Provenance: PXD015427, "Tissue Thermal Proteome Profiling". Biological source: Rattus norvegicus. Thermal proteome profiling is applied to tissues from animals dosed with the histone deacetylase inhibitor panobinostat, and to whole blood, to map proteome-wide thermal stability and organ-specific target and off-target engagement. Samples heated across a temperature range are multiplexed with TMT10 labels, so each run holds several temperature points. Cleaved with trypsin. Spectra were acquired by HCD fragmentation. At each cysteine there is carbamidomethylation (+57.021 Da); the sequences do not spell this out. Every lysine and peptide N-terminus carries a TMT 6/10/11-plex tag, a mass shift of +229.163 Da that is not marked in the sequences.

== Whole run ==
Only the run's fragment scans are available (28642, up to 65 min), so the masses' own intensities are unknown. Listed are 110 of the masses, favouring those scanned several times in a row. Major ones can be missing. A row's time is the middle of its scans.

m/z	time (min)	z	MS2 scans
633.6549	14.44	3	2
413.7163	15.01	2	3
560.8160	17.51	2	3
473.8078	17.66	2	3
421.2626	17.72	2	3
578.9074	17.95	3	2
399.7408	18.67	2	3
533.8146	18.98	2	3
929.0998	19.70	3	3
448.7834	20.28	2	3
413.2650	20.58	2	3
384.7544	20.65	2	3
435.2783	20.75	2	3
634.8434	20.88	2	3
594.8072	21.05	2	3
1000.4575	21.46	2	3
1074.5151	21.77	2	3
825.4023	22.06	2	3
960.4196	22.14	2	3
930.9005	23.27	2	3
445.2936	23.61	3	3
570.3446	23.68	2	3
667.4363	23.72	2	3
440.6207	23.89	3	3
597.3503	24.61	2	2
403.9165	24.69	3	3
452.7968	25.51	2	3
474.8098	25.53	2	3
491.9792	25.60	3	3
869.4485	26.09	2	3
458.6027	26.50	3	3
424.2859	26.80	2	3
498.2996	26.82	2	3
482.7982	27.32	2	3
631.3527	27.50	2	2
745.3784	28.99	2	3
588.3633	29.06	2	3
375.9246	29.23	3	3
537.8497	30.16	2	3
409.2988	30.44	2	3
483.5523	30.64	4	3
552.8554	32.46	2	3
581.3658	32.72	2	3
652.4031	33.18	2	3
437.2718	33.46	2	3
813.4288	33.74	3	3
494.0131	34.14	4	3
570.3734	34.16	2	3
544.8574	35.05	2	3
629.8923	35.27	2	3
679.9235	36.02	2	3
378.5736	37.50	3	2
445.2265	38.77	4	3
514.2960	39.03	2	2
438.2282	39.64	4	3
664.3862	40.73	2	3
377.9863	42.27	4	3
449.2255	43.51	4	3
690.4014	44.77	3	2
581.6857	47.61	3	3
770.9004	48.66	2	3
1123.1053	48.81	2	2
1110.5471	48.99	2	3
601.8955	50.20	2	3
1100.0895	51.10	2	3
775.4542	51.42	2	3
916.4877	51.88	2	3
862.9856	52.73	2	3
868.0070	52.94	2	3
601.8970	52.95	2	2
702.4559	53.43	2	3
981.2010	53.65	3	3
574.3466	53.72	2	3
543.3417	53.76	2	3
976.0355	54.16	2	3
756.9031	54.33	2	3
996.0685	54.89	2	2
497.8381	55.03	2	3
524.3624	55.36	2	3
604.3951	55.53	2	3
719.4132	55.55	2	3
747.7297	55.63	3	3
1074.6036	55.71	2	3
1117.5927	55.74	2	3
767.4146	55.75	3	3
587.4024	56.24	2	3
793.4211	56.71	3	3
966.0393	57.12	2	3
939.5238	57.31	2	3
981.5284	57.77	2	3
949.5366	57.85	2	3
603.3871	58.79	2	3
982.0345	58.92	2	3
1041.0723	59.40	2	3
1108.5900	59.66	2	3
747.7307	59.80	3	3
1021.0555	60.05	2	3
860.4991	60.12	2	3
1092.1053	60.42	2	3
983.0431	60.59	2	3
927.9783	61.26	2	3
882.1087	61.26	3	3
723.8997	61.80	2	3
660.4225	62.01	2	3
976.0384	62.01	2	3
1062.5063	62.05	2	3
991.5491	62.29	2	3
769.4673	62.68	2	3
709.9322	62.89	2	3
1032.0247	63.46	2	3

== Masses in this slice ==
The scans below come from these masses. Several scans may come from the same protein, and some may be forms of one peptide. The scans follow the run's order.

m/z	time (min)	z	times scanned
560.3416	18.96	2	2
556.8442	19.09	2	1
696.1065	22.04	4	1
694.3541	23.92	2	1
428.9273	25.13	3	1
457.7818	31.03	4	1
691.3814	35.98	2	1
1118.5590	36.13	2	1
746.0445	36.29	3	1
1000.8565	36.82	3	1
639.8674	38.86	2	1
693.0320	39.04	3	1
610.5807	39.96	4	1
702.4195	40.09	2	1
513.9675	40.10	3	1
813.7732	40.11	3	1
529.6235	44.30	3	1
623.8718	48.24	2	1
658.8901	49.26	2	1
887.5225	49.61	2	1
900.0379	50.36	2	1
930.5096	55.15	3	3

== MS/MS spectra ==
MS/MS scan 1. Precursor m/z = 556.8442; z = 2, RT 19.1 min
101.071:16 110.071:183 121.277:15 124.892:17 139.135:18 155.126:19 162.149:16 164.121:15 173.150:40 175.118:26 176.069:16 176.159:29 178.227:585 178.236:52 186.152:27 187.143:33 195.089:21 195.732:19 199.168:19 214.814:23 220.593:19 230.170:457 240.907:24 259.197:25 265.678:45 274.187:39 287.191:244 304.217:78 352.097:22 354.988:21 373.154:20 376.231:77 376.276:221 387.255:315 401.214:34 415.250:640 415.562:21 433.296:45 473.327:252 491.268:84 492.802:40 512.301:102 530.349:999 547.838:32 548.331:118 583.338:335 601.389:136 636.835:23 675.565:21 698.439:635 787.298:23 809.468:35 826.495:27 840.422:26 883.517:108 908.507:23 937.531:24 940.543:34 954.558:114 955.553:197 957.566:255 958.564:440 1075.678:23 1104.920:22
Peptide candidates:
* GQPAPGK [0.99]
From: Homeodomain-interacting protein kinase 3 (Hipk3, O88850)
Peaks accounted for: 101.071 imm(Q) | 230.170 tag ion | 259.197 a1 | 287.191 b1 | 376.276 y1 | 387.255 a2 | 415.250 b2 | 433.296 y2 | 512.301 b3 | 530.349 y3 | 547.838 prec-H2O^2+ | 548.331 prec-NH3^2+ | 583.338 b4 | 601.389 y4 | 698.439 y5 | 809.468 y6-NH3 | 826.495 y6

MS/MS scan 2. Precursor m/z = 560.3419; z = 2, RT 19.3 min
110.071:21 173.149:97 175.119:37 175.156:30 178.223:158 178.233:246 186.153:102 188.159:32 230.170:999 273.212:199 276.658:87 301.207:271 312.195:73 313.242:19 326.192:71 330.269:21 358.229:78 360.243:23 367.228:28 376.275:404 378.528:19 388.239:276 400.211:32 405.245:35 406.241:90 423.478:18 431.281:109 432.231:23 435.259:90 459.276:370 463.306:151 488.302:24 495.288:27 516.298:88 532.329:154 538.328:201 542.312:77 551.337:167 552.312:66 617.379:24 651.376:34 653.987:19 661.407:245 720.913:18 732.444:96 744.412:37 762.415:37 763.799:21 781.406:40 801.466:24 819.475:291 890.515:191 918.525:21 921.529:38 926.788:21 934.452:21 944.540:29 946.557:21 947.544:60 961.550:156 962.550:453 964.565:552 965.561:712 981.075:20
Peptide candidates:
* ASATPSK [0.95]
From: Aspartate--tRNA ligase, mitochondrial (Dars2, Q3KRD0)
Peaks accounted for: 230.170 tag ion | 273.212 a1 | 301.207 b1 | 360.243 a2 | 376.275 y1 | 388.239 b2 | 431.281 a3 | 459.276 b3 | 463.306 y2 | 542.312 b4-H2O | 551.337 prec-H2O^2+ | 661.407 y4 | 732.444 y5 | 744.412 b6 | 801.466 y6-H2O | 819.475 y6

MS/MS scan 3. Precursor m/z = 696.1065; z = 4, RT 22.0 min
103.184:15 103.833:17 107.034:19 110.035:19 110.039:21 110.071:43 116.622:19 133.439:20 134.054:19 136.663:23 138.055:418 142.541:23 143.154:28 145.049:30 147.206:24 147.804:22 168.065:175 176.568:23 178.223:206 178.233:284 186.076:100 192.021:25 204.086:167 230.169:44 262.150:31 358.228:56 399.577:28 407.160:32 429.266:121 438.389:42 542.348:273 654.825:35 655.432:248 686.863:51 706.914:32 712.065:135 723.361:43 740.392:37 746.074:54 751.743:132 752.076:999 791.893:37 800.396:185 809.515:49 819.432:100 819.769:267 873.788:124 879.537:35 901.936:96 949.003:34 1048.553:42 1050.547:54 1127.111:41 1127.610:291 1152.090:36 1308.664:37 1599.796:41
Peptide candidates:
* QALLPGHGEGKN(+730.26)ESR [0.90]
From: Proline rich protein 2-like 1 (Prp2l1, F1MAE5)
Peaks accounted for: 110.071 imm(H) | 138.055 oxonium HexNAc fragment | 168.065 oxonium HexNAc-2H2O | 186.076 oxonium HexNAc-H2O | 204.086 oxonium HexNAc | 230.169 tag ion | 262.150 y2 | 358.228 b1 | 429.266 b2 | 542.348 b3 | 655.432 b4 | 752.076 Y1^3+ | 819.769 Y2^3+ | 873.788 Y3^3+ | 1048.553 y7 | 1127.610 Y1^2+

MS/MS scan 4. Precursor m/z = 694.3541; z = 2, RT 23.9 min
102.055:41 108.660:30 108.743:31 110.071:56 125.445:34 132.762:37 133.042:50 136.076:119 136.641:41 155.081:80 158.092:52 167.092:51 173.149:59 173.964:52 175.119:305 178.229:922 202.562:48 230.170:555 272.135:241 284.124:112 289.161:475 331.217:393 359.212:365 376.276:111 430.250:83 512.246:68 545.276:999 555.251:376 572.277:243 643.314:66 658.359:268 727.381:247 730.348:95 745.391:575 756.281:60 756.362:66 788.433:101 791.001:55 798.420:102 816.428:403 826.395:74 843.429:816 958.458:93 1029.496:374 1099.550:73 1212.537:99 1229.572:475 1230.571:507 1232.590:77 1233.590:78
Peptide candidates:
* EADLSAPGENR [0.99]
From: Proline rich protein 2-like 1 (Prp2l1, F1MAE5)
Peaks accounted for: 102.055 imm(E) | 155.081 int PG | 158.092 y1-NH3 | 175.119 y1 | 230.170 tag ion | 272.135 y2-NH3 | 284.124 int PGE | 289.161 y2 | 331.217 a1 | 359.212 b1 | 430.250 b2 | 545.276 b3 | 555.251 y5-NH3 | 572.277 y5 | 643.314 y6 | 658.359 b4 | 727.381 b5-H2O | 730.348 y7 | 745.391 b5 | 788.433 a6 | 798.420 b6-H2O | 816.428 b6 | 843.429 y8 | 958.458 y9 | 1029.496 y10 | 1099.550 b9

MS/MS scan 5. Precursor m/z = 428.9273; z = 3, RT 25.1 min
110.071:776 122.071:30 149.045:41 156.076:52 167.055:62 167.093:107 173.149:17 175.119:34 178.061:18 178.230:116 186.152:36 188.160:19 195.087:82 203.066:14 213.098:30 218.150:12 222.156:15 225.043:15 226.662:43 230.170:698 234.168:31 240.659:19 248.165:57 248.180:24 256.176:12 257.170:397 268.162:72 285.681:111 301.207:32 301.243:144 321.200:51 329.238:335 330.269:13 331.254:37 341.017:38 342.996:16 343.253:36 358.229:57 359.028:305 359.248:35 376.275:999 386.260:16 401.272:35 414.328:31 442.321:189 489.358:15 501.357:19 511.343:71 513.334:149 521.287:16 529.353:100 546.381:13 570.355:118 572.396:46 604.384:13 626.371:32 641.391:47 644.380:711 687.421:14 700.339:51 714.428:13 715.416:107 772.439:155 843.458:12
Peptide candidates:
* VLSDAGHK [0.99]
From: Amine oxidase (Il4i1, D3ZN20)
Peaks accounted for: 110.071 imm(H) | 167.093 int GH-CO | 195.087 int GH | 203.066 int SD | 230.170 tag ion | 257.170 y2^2+ | 285.681 y3^2+ | 301.243 a1 | 321.200 y4^2+ | 329.238 b1 | 359.248 y1-NH3 | 376.275 y1 | 414.328 a2 | 442.321 b2 | 501.357 a3 | 511.343 b3-H2O | 513.334 y2 | 529.353 b3 | 570.355 y3 | 626.371 b4-H2O | 641.391 y4 | 644.380 b4 | 687.421 a5 | 715.416 b5 | 772.439 b6 | 843.458 y6

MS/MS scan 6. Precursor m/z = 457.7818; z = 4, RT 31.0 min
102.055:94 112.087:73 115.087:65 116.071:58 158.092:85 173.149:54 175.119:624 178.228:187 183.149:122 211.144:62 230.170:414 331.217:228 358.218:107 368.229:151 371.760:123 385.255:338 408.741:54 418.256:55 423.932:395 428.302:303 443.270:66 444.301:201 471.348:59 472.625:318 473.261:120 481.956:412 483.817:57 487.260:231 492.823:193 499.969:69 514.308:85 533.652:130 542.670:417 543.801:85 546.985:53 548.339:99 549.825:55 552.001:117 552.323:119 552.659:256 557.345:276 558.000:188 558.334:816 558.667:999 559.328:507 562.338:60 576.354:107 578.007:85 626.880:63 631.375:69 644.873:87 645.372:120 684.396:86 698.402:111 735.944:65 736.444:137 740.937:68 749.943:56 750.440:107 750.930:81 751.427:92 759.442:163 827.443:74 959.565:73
Peptide candidates:
* TLDREELKPIR [0.99]
From: Carnitine O-palmitoyltransferase 1, liver isoform (Cpt1a, P32198)
Peaks accounted for: 102.055 imm(E) | 112.087 imm(R-NH3) | 158.092 y1-NH3 | 175.119 y1 | 183.149 int PI-CO | 211.144 int PI | 230.170 tag ion | 331.217 b1 | 358.218 b4^2+ | 368.229 y3-NH3 | 371.760 y4^2+ | 385.255 y3 | 423.932 y8^3+ | 428.302 y5^2+ | 444.301 b2 | 471.348 int LK | 481.956 b8^3+ | 483.817 y6-H2O^2+ | 487.260 b6^2+ | 492.823 y6^2+ | 499.969 y10^3+ | 514.308 b9^3+ | 543.801 b7^2+ | 548.339 y7-H2O^2+ | 552.001 b10^3+ | 557.345 y7^2+ | 559.328 b3 | 626.880 y8-NH3^2+ | 684.396 y9-NH3^2+ | 698.402 b4-NH3 | 740.937 y10-NH3^2+ | 827.443 b5-NH3

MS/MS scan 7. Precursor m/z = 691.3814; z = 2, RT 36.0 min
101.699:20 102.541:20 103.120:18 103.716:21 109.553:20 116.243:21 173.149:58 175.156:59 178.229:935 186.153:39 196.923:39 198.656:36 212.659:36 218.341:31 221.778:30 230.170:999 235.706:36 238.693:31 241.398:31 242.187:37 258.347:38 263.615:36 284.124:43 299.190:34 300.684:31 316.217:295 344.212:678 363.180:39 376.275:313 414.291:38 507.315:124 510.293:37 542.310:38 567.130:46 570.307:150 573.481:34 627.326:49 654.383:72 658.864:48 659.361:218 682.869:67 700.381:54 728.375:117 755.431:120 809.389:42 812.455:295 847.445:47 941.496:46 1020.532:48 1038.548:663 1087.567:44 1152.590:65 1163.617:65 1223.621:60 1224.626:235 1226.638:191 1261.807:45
Peptide candidates:
* NPEGTFMK [0.99]
From: Proline rich protein 2-like 1 (Prp2l1, F1MAE5)
Peaks accounted for: 230.170 tag ion | 284.124 int PEG | 316.217 a1 | 344.212 b1 | 376.275 y1 | 507.315 y2 | 542.310 a3 | 570.307 b3 | 627.326 b4 | 654.383 y3 | 682.869 prec-NH3^2+ | 700.381 a5 | 728.375 b5 | 755.431 y4 | 812.455 y5 | 941.496 y6 | 1020.532 y7-H2O | 1038.548 y7

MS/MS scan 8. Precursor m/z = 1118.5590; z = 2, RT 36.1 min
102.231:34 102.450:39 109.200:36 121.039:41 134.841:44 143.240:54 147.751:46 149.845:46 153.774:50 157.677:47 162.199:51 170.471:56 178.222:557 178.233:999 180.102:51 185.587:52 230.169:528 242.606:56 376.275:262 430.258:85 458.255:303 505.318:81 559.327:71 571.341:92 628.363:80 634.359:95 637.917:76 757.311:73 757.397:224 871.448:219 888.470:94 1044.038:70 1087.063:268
Peptide candidates:
* GGNLGENQVEEM(+15.99)VEEK [0.99]
From: Caldesmon 1 (Cald1, A0A8I6GCL3)
Peaks accounted for: 230.169 tag ion | 376.275 y1 | 430.258 a3 | 458.255 b3 | 505.318 y2 | 571.341 b4 | 628.363 b5 | 634.359 y3 | 757.397 b6 | 871.448 b7

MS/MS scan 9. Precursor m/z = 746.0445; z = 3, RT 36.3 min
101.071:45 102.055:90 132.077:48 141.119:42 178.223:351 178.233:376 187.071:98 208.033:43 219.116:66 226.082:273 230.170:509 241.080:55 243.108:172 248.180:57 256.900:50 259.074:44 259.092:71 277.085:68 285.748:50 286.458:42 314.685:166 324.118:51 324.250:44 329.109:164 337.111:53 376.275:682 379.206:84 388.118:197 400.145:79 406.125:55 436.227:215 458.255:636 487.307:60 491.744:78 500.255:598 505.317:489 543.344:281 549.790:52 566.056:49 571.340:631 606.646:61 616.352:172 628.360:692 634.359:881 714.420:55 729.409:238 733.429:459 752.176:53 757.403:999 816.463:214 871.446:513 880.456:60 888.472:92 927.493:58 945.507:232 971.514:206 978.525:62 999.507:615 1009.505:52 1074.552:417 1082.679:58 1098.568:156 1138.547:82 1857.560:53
Same neutral mass as scan 8, in a different charge state and at about the same time. Shared peaks include scan 8's b3, b4, b5, b6, b7, y1, y2 and y3.
Peptide candidates:
* GGNLGENQVEEM(+15.99)VEEK [0.99]
From: Caldesmon 1 (Cald1, A0A8I6GCL3)
Peaks accounted for: 101.071 imm(Q) | 102.055 imm(E) | 187.071 int GE | 230.170 tag ion | 241.080 int EE-H2O | 243.108 int NQ | 259.074 int EM(+15.99)-H2O | 259.092 int EE | 277.085 int EM(+15.99) | 376.275 y1 | 388.118 int EEM(+15.99)-H2O | 406.125 int EEM(+15.99) | 458.255 b3 | 487.307 y2-H2O | 505.317 y2 | 543.344 a4 | 571.340 b4 | 616.352 y3-H2O | 628.360 b5 | 634.359 y3 | 729.409 a6 | 733.429 y4 | 757.403 b6 | 816.463 y5-CH4SO | 871.446 b7 | 880.456 y5 | 945.507 y6-CH4SO | 971.514 a8 | 999.507 b8 | 1009.505 y6 | 1074.552 y7-CH4SO | 1098.568 b9 | 1138.547 y7

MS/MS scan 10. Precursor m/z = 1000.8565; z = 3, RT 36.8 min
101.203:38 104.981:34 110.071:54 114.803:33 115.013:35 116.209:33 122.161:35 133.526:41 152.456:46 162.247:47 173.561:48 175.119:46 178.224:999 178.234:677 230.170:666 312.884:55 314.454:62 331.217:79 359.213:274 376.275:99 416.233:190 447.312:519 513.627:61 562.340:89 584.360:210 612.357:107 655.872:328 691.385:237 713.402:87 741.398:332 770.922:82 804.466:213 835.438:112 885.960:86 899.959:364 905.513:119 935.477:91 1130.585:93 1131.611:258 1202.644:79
Peptide candidates:
* EGPVEPKDTEEEAPETLEDAK [0.99]
From: Proline rich protein 2-like 1 (Prp2l1, F1MAE5)
Peaks accounted for: 230.170 tag ion | 331.217 a1 | 359.213 b1 | 376.275 y1 | 416.233 b2 | 447.312 y2 | 562.340 y3 | 584.360 a4 | 612.357 b4 | 655.872 b8^2+ | 691.385 y4 | 713.402 a5 | 741.398 b5 | 770.922 b10^2+ | 804.466 y5 | 835.438 b11^2+ | 899.959 b12^2+ | 905.513 y6 | 935.477 b13^2+ | 1130.585 y16^2+ | 1131.611 y8 | 1202.644 y9

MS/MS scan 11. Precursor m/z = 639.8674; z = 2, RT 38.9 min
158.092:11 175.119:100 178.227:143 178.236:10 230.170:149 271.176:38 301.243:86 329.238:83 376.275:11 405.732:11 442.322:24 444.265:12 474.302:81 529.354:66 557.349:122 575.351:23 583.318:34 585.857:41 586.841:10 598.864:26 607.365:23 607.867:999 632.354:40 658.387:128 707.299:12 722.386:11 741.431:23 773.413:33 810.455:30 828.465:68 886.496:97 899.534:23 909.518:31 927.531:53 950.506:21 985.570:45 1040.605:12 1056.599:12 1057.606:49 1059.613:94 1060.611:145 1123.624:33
Peptide candidates:
* VLDM(+15.99)TSVIR [0.99]
From: Kininogen-1 (Kng1, P08934)
Peaks accounted for: 158.092 y1-NH3 | 175.119 y1 | 230.170 tag ion | 271.176 y2-NH3 | 301.243 a1 | 329.238 b1 | 442.322 b2 | 474.302 y4 | 529.354 a3 | 557.349 b3 | 575.351 y5 | 607.867 prec-CH4SO^2+ | 658.387 y6-CH4SO | 722.386 y6 | 741.431 b5-CH4SO | 773.413 y7-CH4SO | 828.465 b6-CH4SO | 886.496 y8-CH4SO | 927.531 b7-CH4SO

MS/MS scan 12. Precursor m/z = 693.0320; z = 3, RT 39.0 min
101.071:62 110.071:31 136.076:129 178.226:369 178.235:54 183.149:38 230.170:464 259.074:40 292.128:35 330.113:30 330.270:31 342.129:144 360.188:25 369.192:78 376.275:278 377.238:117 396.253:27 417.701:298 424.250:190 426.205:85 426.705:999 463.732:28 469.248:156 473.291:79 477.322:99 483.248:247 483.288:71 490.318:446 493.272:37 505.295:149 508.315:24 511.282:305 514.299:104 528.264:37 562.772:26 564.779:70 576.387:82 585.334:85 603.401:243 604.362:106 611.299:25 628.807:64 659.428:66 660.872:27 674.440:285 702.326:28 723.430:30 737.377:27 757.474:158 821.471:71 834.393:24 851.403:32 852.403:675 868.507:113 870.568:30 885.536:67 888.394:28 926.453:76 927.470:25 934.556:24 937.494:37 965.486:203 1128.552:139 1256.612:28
Peptide candidates:
* GHSPEDIYQM(+15.99)ALNK [0.99]
From: Amine oxidase (Il4i1, D3ZN20)
Peaks accounted for: 101.071 imm(Q) | 110.071 imm(H) | 136.076 imm(Y) | 230.170 tag ion | 292.128 int YQ | 342.129 int PED | 360.188 b5-H2O^2+ | 369.192 b5^2+ | 376.275 y1 | 396.253 a2 | 417.701 b6-H2O^2+ | 424.250 b2 | 426.705 b6^2+ | 473.291 y2-NH3 | 483.248 b7^2+ | 483.288 a3 | 490.318 y2 | 493.272 b3-H2O | 511.282 b3 | 564.779 b8^2+ | 603.401 y3 | 628.807 b9^2+ | 674.440 y4 | 702.326 b10^2+ | 737.377 b5 | 757.474 y5-CH4SO | 821.471 y5 | 834.393 b6-H2O | 851.403 b13^2+ | 852.403 b6 | 885.536 y6-CH4SO | 937.494 a7 | 965.486 b7 | 1128.552 b8 | 1256.612 b9

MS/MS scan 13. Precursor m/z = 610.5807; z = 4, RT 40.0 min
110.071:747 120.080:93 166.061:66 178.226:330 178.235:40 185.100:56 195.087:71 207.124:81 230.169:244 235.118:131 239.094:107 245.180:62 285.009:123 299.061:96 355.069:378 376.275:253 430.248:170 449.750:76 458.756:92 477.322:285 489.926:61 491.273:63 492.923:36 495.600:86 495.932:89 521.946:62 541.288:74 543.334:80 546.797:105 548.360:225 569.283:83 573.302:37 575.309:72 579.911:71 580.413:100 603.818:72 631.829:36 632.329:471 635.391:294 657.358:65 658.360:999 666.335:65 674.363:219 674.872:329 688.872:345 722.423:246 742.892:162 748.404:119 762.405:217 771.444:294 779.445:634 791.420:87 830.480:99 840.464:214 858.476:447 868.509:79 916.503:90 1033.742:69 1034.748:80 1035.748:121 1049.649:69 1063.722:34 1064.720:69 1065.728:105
Peptide candidates:
* AELDLSPHGGGLFHGSSATK [0.99]
From: Intercellular adhesion molecule 1 (Tcam1, A6HK25)
Peaks accounted for: 110.071 imm(H) | 120.080 imm(F) | 195.087 int HG | 207.124 int PH-CO | 230.169 tag ion | 235.118 int PH | 376.275 y1 | 430.248 b2 | 449.750 y7-H2O^2+ | 458.756 y7^2+ | 477.322 y2 | 495.600 y13^3+ | 495.932 y13^3+ 13C | 543.334 b3 | 546.797 b8^2+ | 548.360 y3 | 573.302 b15^3+ | 575.309 b9^2+ | 603.818 b10^2+ | 632.329 b11^2+ | 635.391 y4 | 658.360 b4 | 674.363 y12^2+ | 688.872 b12^2+ | 722.423 y5 | 742.892 y13^2+ | 762.405 b13^2+ | 771.444 b5 | 779.445 y6 | 791.420 y14^2+ | 830.480 a6 | 840.464 b6-H2O | 858.476 b6 | 916.503 y7

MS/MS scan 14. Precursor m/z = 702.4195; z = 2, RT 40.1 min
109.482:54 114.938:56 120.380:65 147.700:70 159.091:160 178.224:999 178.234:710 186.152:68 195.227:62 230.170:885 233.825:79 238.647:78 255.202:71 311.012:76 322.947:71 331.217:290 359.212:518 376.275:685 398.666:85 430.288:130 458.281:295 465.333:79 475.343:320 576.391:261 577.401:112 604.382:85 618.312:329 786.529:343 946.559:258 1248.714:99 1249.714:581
Peptide candidates:
* EVCPLTVK [0.99]
From: Dynein regulatory complex subunit 7 (Drc7, D3ZZ82)
Peaks accounted for: 230.170 tag ion | 331.217 a1 | 359.212 b1 | 376.275 y1 | 430.288 a2 | 458.281 b2 | 475.343 y2 | 576.391 y3 | 618.312 b3 | 786.529 y5 | 946.559 y6

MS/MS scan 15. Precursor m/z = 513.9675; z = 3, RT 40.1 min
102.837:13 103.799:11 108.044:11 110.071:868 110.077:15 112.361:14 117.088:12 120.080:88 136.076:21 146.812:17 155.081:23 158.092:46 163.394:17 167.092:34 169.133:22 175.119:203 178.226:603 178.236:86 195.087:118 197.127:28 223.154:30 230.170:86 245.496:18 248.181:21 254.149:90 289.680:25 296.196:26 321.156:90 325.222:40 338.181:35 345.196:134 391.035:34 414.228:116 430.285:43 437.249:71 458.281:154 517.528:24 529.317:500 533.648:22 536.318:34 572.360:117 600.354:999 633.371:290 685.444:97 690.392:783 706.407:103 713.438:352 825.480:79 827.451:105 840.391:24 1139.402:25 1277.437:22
Peptide candidates:
* DLAALHGPVVYR [0.99]
From: Amine oxidase (Il4i1, D3ZN20)
Peaks accounted for: 110.071 imm(H) | 136.076 imm(Y) | 155.081 int GP | 158.092 y1-NH3 | 167.092 int HG-CO | 169.133 int PV-CO | 175.119 y1 | 195.087 int HG | 197.127 int PV | 230.170 tag ion | 254.149 int GPV | 296.196 int PVV | 321.156 y2-NH3 | 338.181 y2 | 345.196 b1 | 414.228 y7^2+ | 430.285 a2 | 437.249 y3 | 458.281 b2 | 529.317 b3 | 536.318 y4 | 572.360 a4 | 600.354 b4 | 633.371 y5 | 685.444 a5 | 690.392 y6 | 713.438 b5 | 827.451 y7

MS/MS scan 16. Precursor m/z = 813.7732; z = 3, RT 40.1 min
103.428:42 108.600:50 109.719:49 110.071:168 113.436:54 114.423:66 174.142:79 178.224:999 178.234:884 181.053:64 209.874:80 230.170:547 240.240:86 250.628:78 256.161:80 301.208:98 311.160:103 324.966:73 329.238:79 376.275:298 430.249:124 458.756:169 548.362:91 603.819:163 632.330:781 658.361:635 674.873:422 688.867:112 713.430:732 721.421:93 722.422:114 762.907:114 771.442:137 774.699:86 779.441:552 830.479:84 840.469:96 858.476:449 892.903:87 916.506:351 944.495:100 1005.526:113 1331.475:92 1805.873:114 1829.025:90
The same neutral mass as scan 13, at another charge and at about the same time. The peaks in common include that scan's b11^2+, b12^2+, y1, y3, y5, y6, y7 and y7^2+.
Peptide candidates:
* AELDLSPHGGGLFHGSSATK [0.99]
From: Intercellular adhesion molecule 1 (Tcam1, A6HK25)
Peaks accounted for: 110.071 imm(H) | 230.170 tag ion | 301.208 b1 | 376.275 y1 | 430.249 b2 | 458.756 y7^2+ | 548.362 y3 | 603.819 b10^2+ | 632.330 b11^2+ | 658.361 b4 | 688.867 b12^2+ | 722.422 y5 | 771.442 b5 | 779.441 y6 | 830.479 a6 | 840.469 b6-H2O | 858.476 b6 | 916.506 y7 | 1005.526 y18^2+

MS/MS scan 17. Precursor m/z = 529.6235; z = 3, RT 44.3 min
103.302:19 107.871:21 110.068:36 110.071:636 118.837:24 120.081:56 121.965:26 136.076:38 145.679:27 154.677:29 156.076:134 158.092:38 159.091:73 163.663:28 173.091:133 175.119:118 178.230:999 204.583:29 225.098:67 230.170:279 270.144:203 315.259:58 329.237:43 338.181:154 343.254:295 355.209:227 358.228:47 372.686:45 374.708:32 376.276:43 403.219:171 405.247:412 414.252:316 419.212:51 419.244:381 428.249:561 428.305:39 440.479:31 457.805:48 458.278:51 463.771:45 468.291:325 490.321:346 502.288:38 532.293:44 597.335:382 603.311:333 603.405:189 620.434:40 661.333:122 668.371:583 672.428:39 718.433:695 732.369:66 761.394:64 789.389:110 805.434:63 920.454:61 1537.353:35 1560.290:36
Peptide candidates:
* IFLN(+0.98)HAELPM(+15.99)R [0.95]
From: Proline rich protein 2-like 1 (Prp2l1, F1MAE5)
Peaks accounted for: 110.071 imm(H) | 120.081 imm(F) | 158.092 y1-NH3 | 175.119 y1 | 230.170 tag ion | 315.259 a1 | 343.254 b1 | 355.209 y3-CH4SO | 419.244 b5-H2O^2+ | 428.249 b5^2+ | 463.771 b6^2+ | 468.291 y4-CH4SO | 490.321 b2 | 532.293 y4 | 597.335 y5-CH4SO | 603.405 b3 | 661.333 y5 | 668.371 y6-CH4SO | 718.433 b4 | 732.369 y6 | 805.434 y7-CH4SO | 920.454 y8-CH4SO

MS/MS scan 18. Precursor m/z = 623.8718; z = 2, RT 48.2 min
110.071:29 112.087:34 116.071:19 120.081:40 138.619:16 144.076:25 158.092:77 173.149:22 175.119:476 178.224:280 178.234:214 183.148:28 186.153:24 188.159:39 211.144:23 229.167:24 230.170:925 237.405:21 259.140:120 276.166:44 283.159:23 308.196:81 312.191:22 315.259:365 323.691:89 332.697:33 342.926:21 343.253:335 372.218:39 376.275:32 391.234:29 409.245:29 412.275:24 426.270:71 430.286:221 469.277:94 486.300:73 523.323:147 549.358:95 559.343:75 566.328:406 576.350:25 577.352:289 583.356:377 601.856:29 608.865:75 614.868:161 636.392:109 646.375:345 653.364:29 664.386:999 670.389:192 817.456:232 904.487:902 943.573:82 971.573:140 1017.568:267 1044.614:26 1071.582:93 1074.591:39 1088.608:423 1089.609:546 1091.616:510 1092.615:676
Peptide candidates:
* ISFSPPLTR [0.99]
From: Amine oxidase (Il4i1, D3ZN20)
Peaks accounted for: 112.087 imm(R-NH3) | 120.081 imm(F) | 158.092 y1-NH3 | 175.119 y1 | 183.148 int PL-CO | 211.144 int PL | 230.170 tag ion | 259.140 y2-NH3 | 276.166 y2 | 308.196 int PPL | 312.191 int PLT | 315.259 a1 | 343.253 b1 | 409.245 int PPLT | 412.275 b2-H2O | 430.286 b2 | 469.277 y4-NH3 | 486.300 y4 | 549.358 a3 | 559.343 b3-H2O | 566.328 y5-NH3 | 577.352 b3 | 583.356 y5 | 614.868 prec-H2O^2+ | 636.392 a4 | 646.375 b4-H2O | 653.364 y6-NH3 | 664.386 b4 | 670.389 y6 | 817.456 y7 | 904.487 y8 | 943.573 a7 | 971.573 b7

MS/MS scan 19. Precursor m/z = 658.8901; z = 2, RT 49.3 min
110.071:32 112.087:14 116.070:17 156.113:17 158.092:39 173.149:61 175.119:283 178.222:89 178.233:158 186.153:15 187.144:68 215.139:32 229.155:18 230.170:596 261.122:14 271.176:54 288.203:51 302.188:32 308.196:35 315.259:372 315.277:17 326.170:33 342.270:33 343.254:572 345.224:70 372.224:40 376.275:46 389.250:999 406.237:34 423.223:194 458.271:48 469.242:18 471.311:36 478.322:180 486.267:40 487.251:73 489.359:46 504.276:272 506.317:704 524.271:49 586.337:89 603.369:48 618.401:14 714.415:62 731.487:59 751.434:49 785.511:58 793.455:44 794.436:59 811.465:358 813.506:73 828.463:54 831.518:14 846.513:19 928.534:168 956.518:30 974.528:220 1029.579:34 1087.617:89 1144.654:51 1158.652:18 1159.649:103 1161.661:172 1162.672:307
Peptide candidates:
* LYPPLN(+0.98)TIR [0.99]
From: NADP-dependent malic enzyme (Me1, P13697)
Peaks accounted for: 112.087 imm(R-NH3) | 158.092 y1-NH3 | 175.119 y1 | 187.144 int TI-CO | 215.139 int TI | 230.170 tag ion | 261.122 int YP | 271.176 y2-NH3 | 288.203 y2 | 308.196 int PPL | 315.259 a1 | 326.170 int PLN(+0.98) | 343.254 b1 | 372.224 y3-NH3 | 389.250 y3 | 406.237 y7^2+ | 423.223 int PPLN(+0.98) | 478.322 a2 | 486.267 y4-H2O | 487.251 y4-NH3 | 504.276 y4 | 506.317 b2 | 524.271 int PPLN(+0.98)T | 603.369 b3 | 714.415 y6 | 785.511 a5 | 793.455 y7-H2O | 794.436 y7-NH3 | 811.465 y7 | 813.506 b5 | 928.534 b6 | 956.518 y8-H2O | 974.528 y8 | 1029.579 b7

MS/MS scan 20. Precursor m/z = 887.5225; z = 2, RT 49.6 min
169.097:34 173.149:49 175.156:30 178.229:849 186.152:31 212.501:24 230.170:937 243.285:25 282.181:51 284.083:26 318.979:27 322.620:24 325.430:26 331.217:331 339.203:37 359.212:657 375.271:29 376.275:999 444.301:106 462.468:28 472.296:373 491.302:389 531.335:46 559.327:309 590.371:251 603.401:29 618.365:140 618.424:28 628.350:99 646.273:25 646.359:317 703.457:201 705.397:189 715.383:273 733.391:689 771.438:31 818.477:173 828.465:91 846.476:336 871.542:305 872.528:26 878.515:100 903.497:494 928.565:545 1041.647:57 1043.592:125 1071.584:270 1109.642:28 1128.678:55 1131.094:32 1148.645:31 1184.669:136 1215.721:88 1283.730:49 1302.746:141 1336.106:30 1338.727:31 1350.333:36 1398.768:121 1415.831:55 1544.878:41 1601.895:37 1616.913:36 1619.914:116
Peptide candidates:
* ELSSSLGPALVDK [0.99]
From: Proline rich protein 2-like 1 (Prp2l1, F1MAE5)
Peaks accounted for: 169.097 int PA | 230.170 tag ion | 282.181 int PAL | 331.217 a1 | 339.203 int LGPA | 359.212 b1 | 376.275 y1 | 444.301 a2 | 472.296 b2 | 491.302 y2 | 531.335 a3 | 559.327 b3 | 590.371 y3 | 618.365 a4 | 628.350 b4-H2O | 646.359 b4 | 703.457 y4 | 705.397 a5 | 715.383 b5-H2O | 733.391 b5 | 818.477 a6 | 828.465 b6-H2O | 846.476 b6 | 871.542 y6 | 878.515 prec-H2O^2+ | 903.497 b7 | 928.565 y7 | 1041.647 y8 | 1043.592 a9 | 1071.584 b9 | 1128.678 y9 | 1184.669 b10 | 1215.721 y10 | 1283.730 b11 | 1302.746 y11 | 1398.768 b12 | 1415.831 y12

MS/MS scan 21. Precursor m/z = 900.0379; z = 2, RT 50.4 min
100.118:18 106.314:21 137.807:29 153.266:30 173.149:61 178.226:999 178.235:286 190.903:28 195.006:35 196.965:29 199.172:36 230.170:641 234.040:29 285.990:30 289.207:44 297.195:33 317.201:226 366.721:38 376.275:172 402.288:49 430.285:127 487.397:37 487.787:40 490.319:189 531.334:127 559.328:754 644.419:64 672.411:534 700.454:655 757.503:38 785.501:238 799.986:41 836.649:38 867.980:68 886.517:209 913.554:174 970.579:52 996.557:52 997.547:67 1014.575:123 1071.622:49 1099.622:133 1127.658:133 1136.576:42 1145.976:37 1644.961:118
Peptide candidates:
* SLELIQGEPLNK [0.99]
From: K Homology domain-containing protein (Ankhd1, A0ABK0LAD1)
Peaks accounted for: 230.170 tag ion | 289.207 a1 | 317.201 b1 | 376.275 y1 | 402.288 a2 | 430.285 b2 | 490.319 y2 | 531.334 a3 | 559.328 b3 | 644.419 a4 | 672.411 b4 | 700.454 y4 | 757.503 a5 | 785.501 b5 | 886.517 y6 | 913.554 b6 | 970.579 b7 | 996.557 y7-H2O | 997.547 y7-NH3 | 1014.575 y7 | 1071.622 a8 | 1099.622 b8 | 1127.658 y8

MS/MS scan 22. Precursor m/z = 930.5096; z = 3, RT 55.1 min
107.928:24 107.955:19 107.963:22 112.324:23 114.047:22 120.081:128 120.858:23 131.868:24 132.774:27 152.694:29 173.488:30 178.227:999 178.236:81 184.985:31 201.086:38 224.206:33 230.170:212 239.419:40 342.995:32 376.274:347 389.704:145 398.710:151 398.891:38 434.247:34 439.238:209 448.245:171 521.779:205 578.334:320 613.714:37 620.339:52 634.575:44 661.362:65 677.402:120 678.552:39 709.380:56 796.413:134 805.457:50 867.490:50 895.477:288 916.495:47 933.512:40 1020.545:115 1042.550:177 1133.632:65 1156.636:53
Peptide candidates:
* HINDSVFLTTAEVISQQVSDK [0.99]
From: NADP-dependent malic enzyme (Me1, P13697)
Peaks accounted for: 120.081 imm(F) | 201.086 int AE | 230.170 tag ion | 376.274 y1 | 389.704 b5-H2O^2+ | 398.710 b5^2+ | 439.238 b6-H2O^2+ | 448.245 b6^2+ | 521.779 b7^2+ | 578.334 y3 | 620.339 b9-NH3^2+ | 677.402 y4 | 709.380 b4 | 796.413 b5 | 805.457 y5 | 867.490 a6 | 895.477 b6 | 916.495 y6-NH3 | 933.512 y6 | 1020.545 y7 | 1042.550 b7 | 1133.632 y8

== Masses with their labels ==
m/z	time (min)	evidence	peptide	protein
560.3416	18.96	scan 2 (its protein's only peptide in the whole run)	ASATPSK	Dars2 (rests on one peptide)
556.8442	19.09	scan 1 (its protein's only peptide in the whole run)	GQPAPGK	Hipk3 (rests on one peptide)
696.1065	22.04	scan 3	QALLPGHGEGKN(+730.26)ESR	Prp2l1
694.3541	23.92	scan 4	EADLSAPGENR	Prp2l1
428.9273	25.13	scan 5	VLSDAGHK	Il4i1
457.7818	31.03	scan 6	TLDREELKPIR	Cpt1a
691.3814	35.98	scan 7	NPEGTFMK	Prp2l1
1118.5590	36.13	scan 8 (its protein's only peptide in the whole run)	GGNLGENQVEEM(+15.99)VEEK	Cald1 (rests on one peptide)
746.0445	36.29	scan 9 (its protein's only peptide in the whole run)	GGNLGENQVEEM(+15.99)VEEK	Cald1 (rests on one peptide)
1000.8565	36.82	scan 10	EGPVEPKDTEEEAPETLEDAK	Prp2l1
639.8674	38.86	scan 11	VLDM(+15.99)TSVIR	Kng1
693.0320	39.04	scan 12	GHSPEDIYQM(+15.99)ALNK	Il4i1
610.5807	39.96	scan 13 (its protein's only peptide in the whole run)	AELDLSPHGGGLFHGSSATK	Tcam1 (rests on one peptide)
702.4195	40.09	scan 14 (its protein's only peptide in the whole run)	EVCPLTVK	Drc7 (rests on one peptide)
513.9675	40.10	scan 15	DLAALHGPVVYR	Il4i1
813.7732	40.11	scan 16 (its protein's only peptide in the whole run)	AELDLSPHGGGLFHGSSATK	Tcam1 (rests on one peptide)
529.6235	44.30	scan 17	IFLN(+0.98)HAELPM(+15.99)R	Prp2l1
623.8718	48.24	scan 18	ISFSPPLTR	Il4i1
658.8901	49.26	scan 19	LYPPLN(+0.98)TIR	Me1
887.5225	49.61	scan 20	ELSSSLGPALVDK	Prp2l1
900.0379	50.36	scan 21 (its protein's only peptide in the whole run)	SLELIQGEPLNK	Ankhd1 (rests on one peptide)
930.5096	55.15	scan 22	HINDSVFLTTAEVISQQVSDK	Me1

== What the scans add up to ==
- Scans 3, 4, 7, 10, 17 and 20: 6 peptides of Proline rich protein 2-like 1 (Prp2l1, F1MAE5). These scans cover residues 3086-3096, 4964-4978, 5534-5544, 6177-6184, 6444-6456 and 6862-6882 of its 6882 residues.
- Scans 5, 12, 15 and 18: 4 peptides of Amine oxidase (Il4i1, D3ZN20). These scans cover residues 84-91, 183-196, 337-345 and 429-440 of its 648 residues.
- Scans 19 and 22: 2 peptides of NADP-dependent malic enzyme (Me1, P13697). These scans cover residues 472-492 and 499-507 of its 572 residues.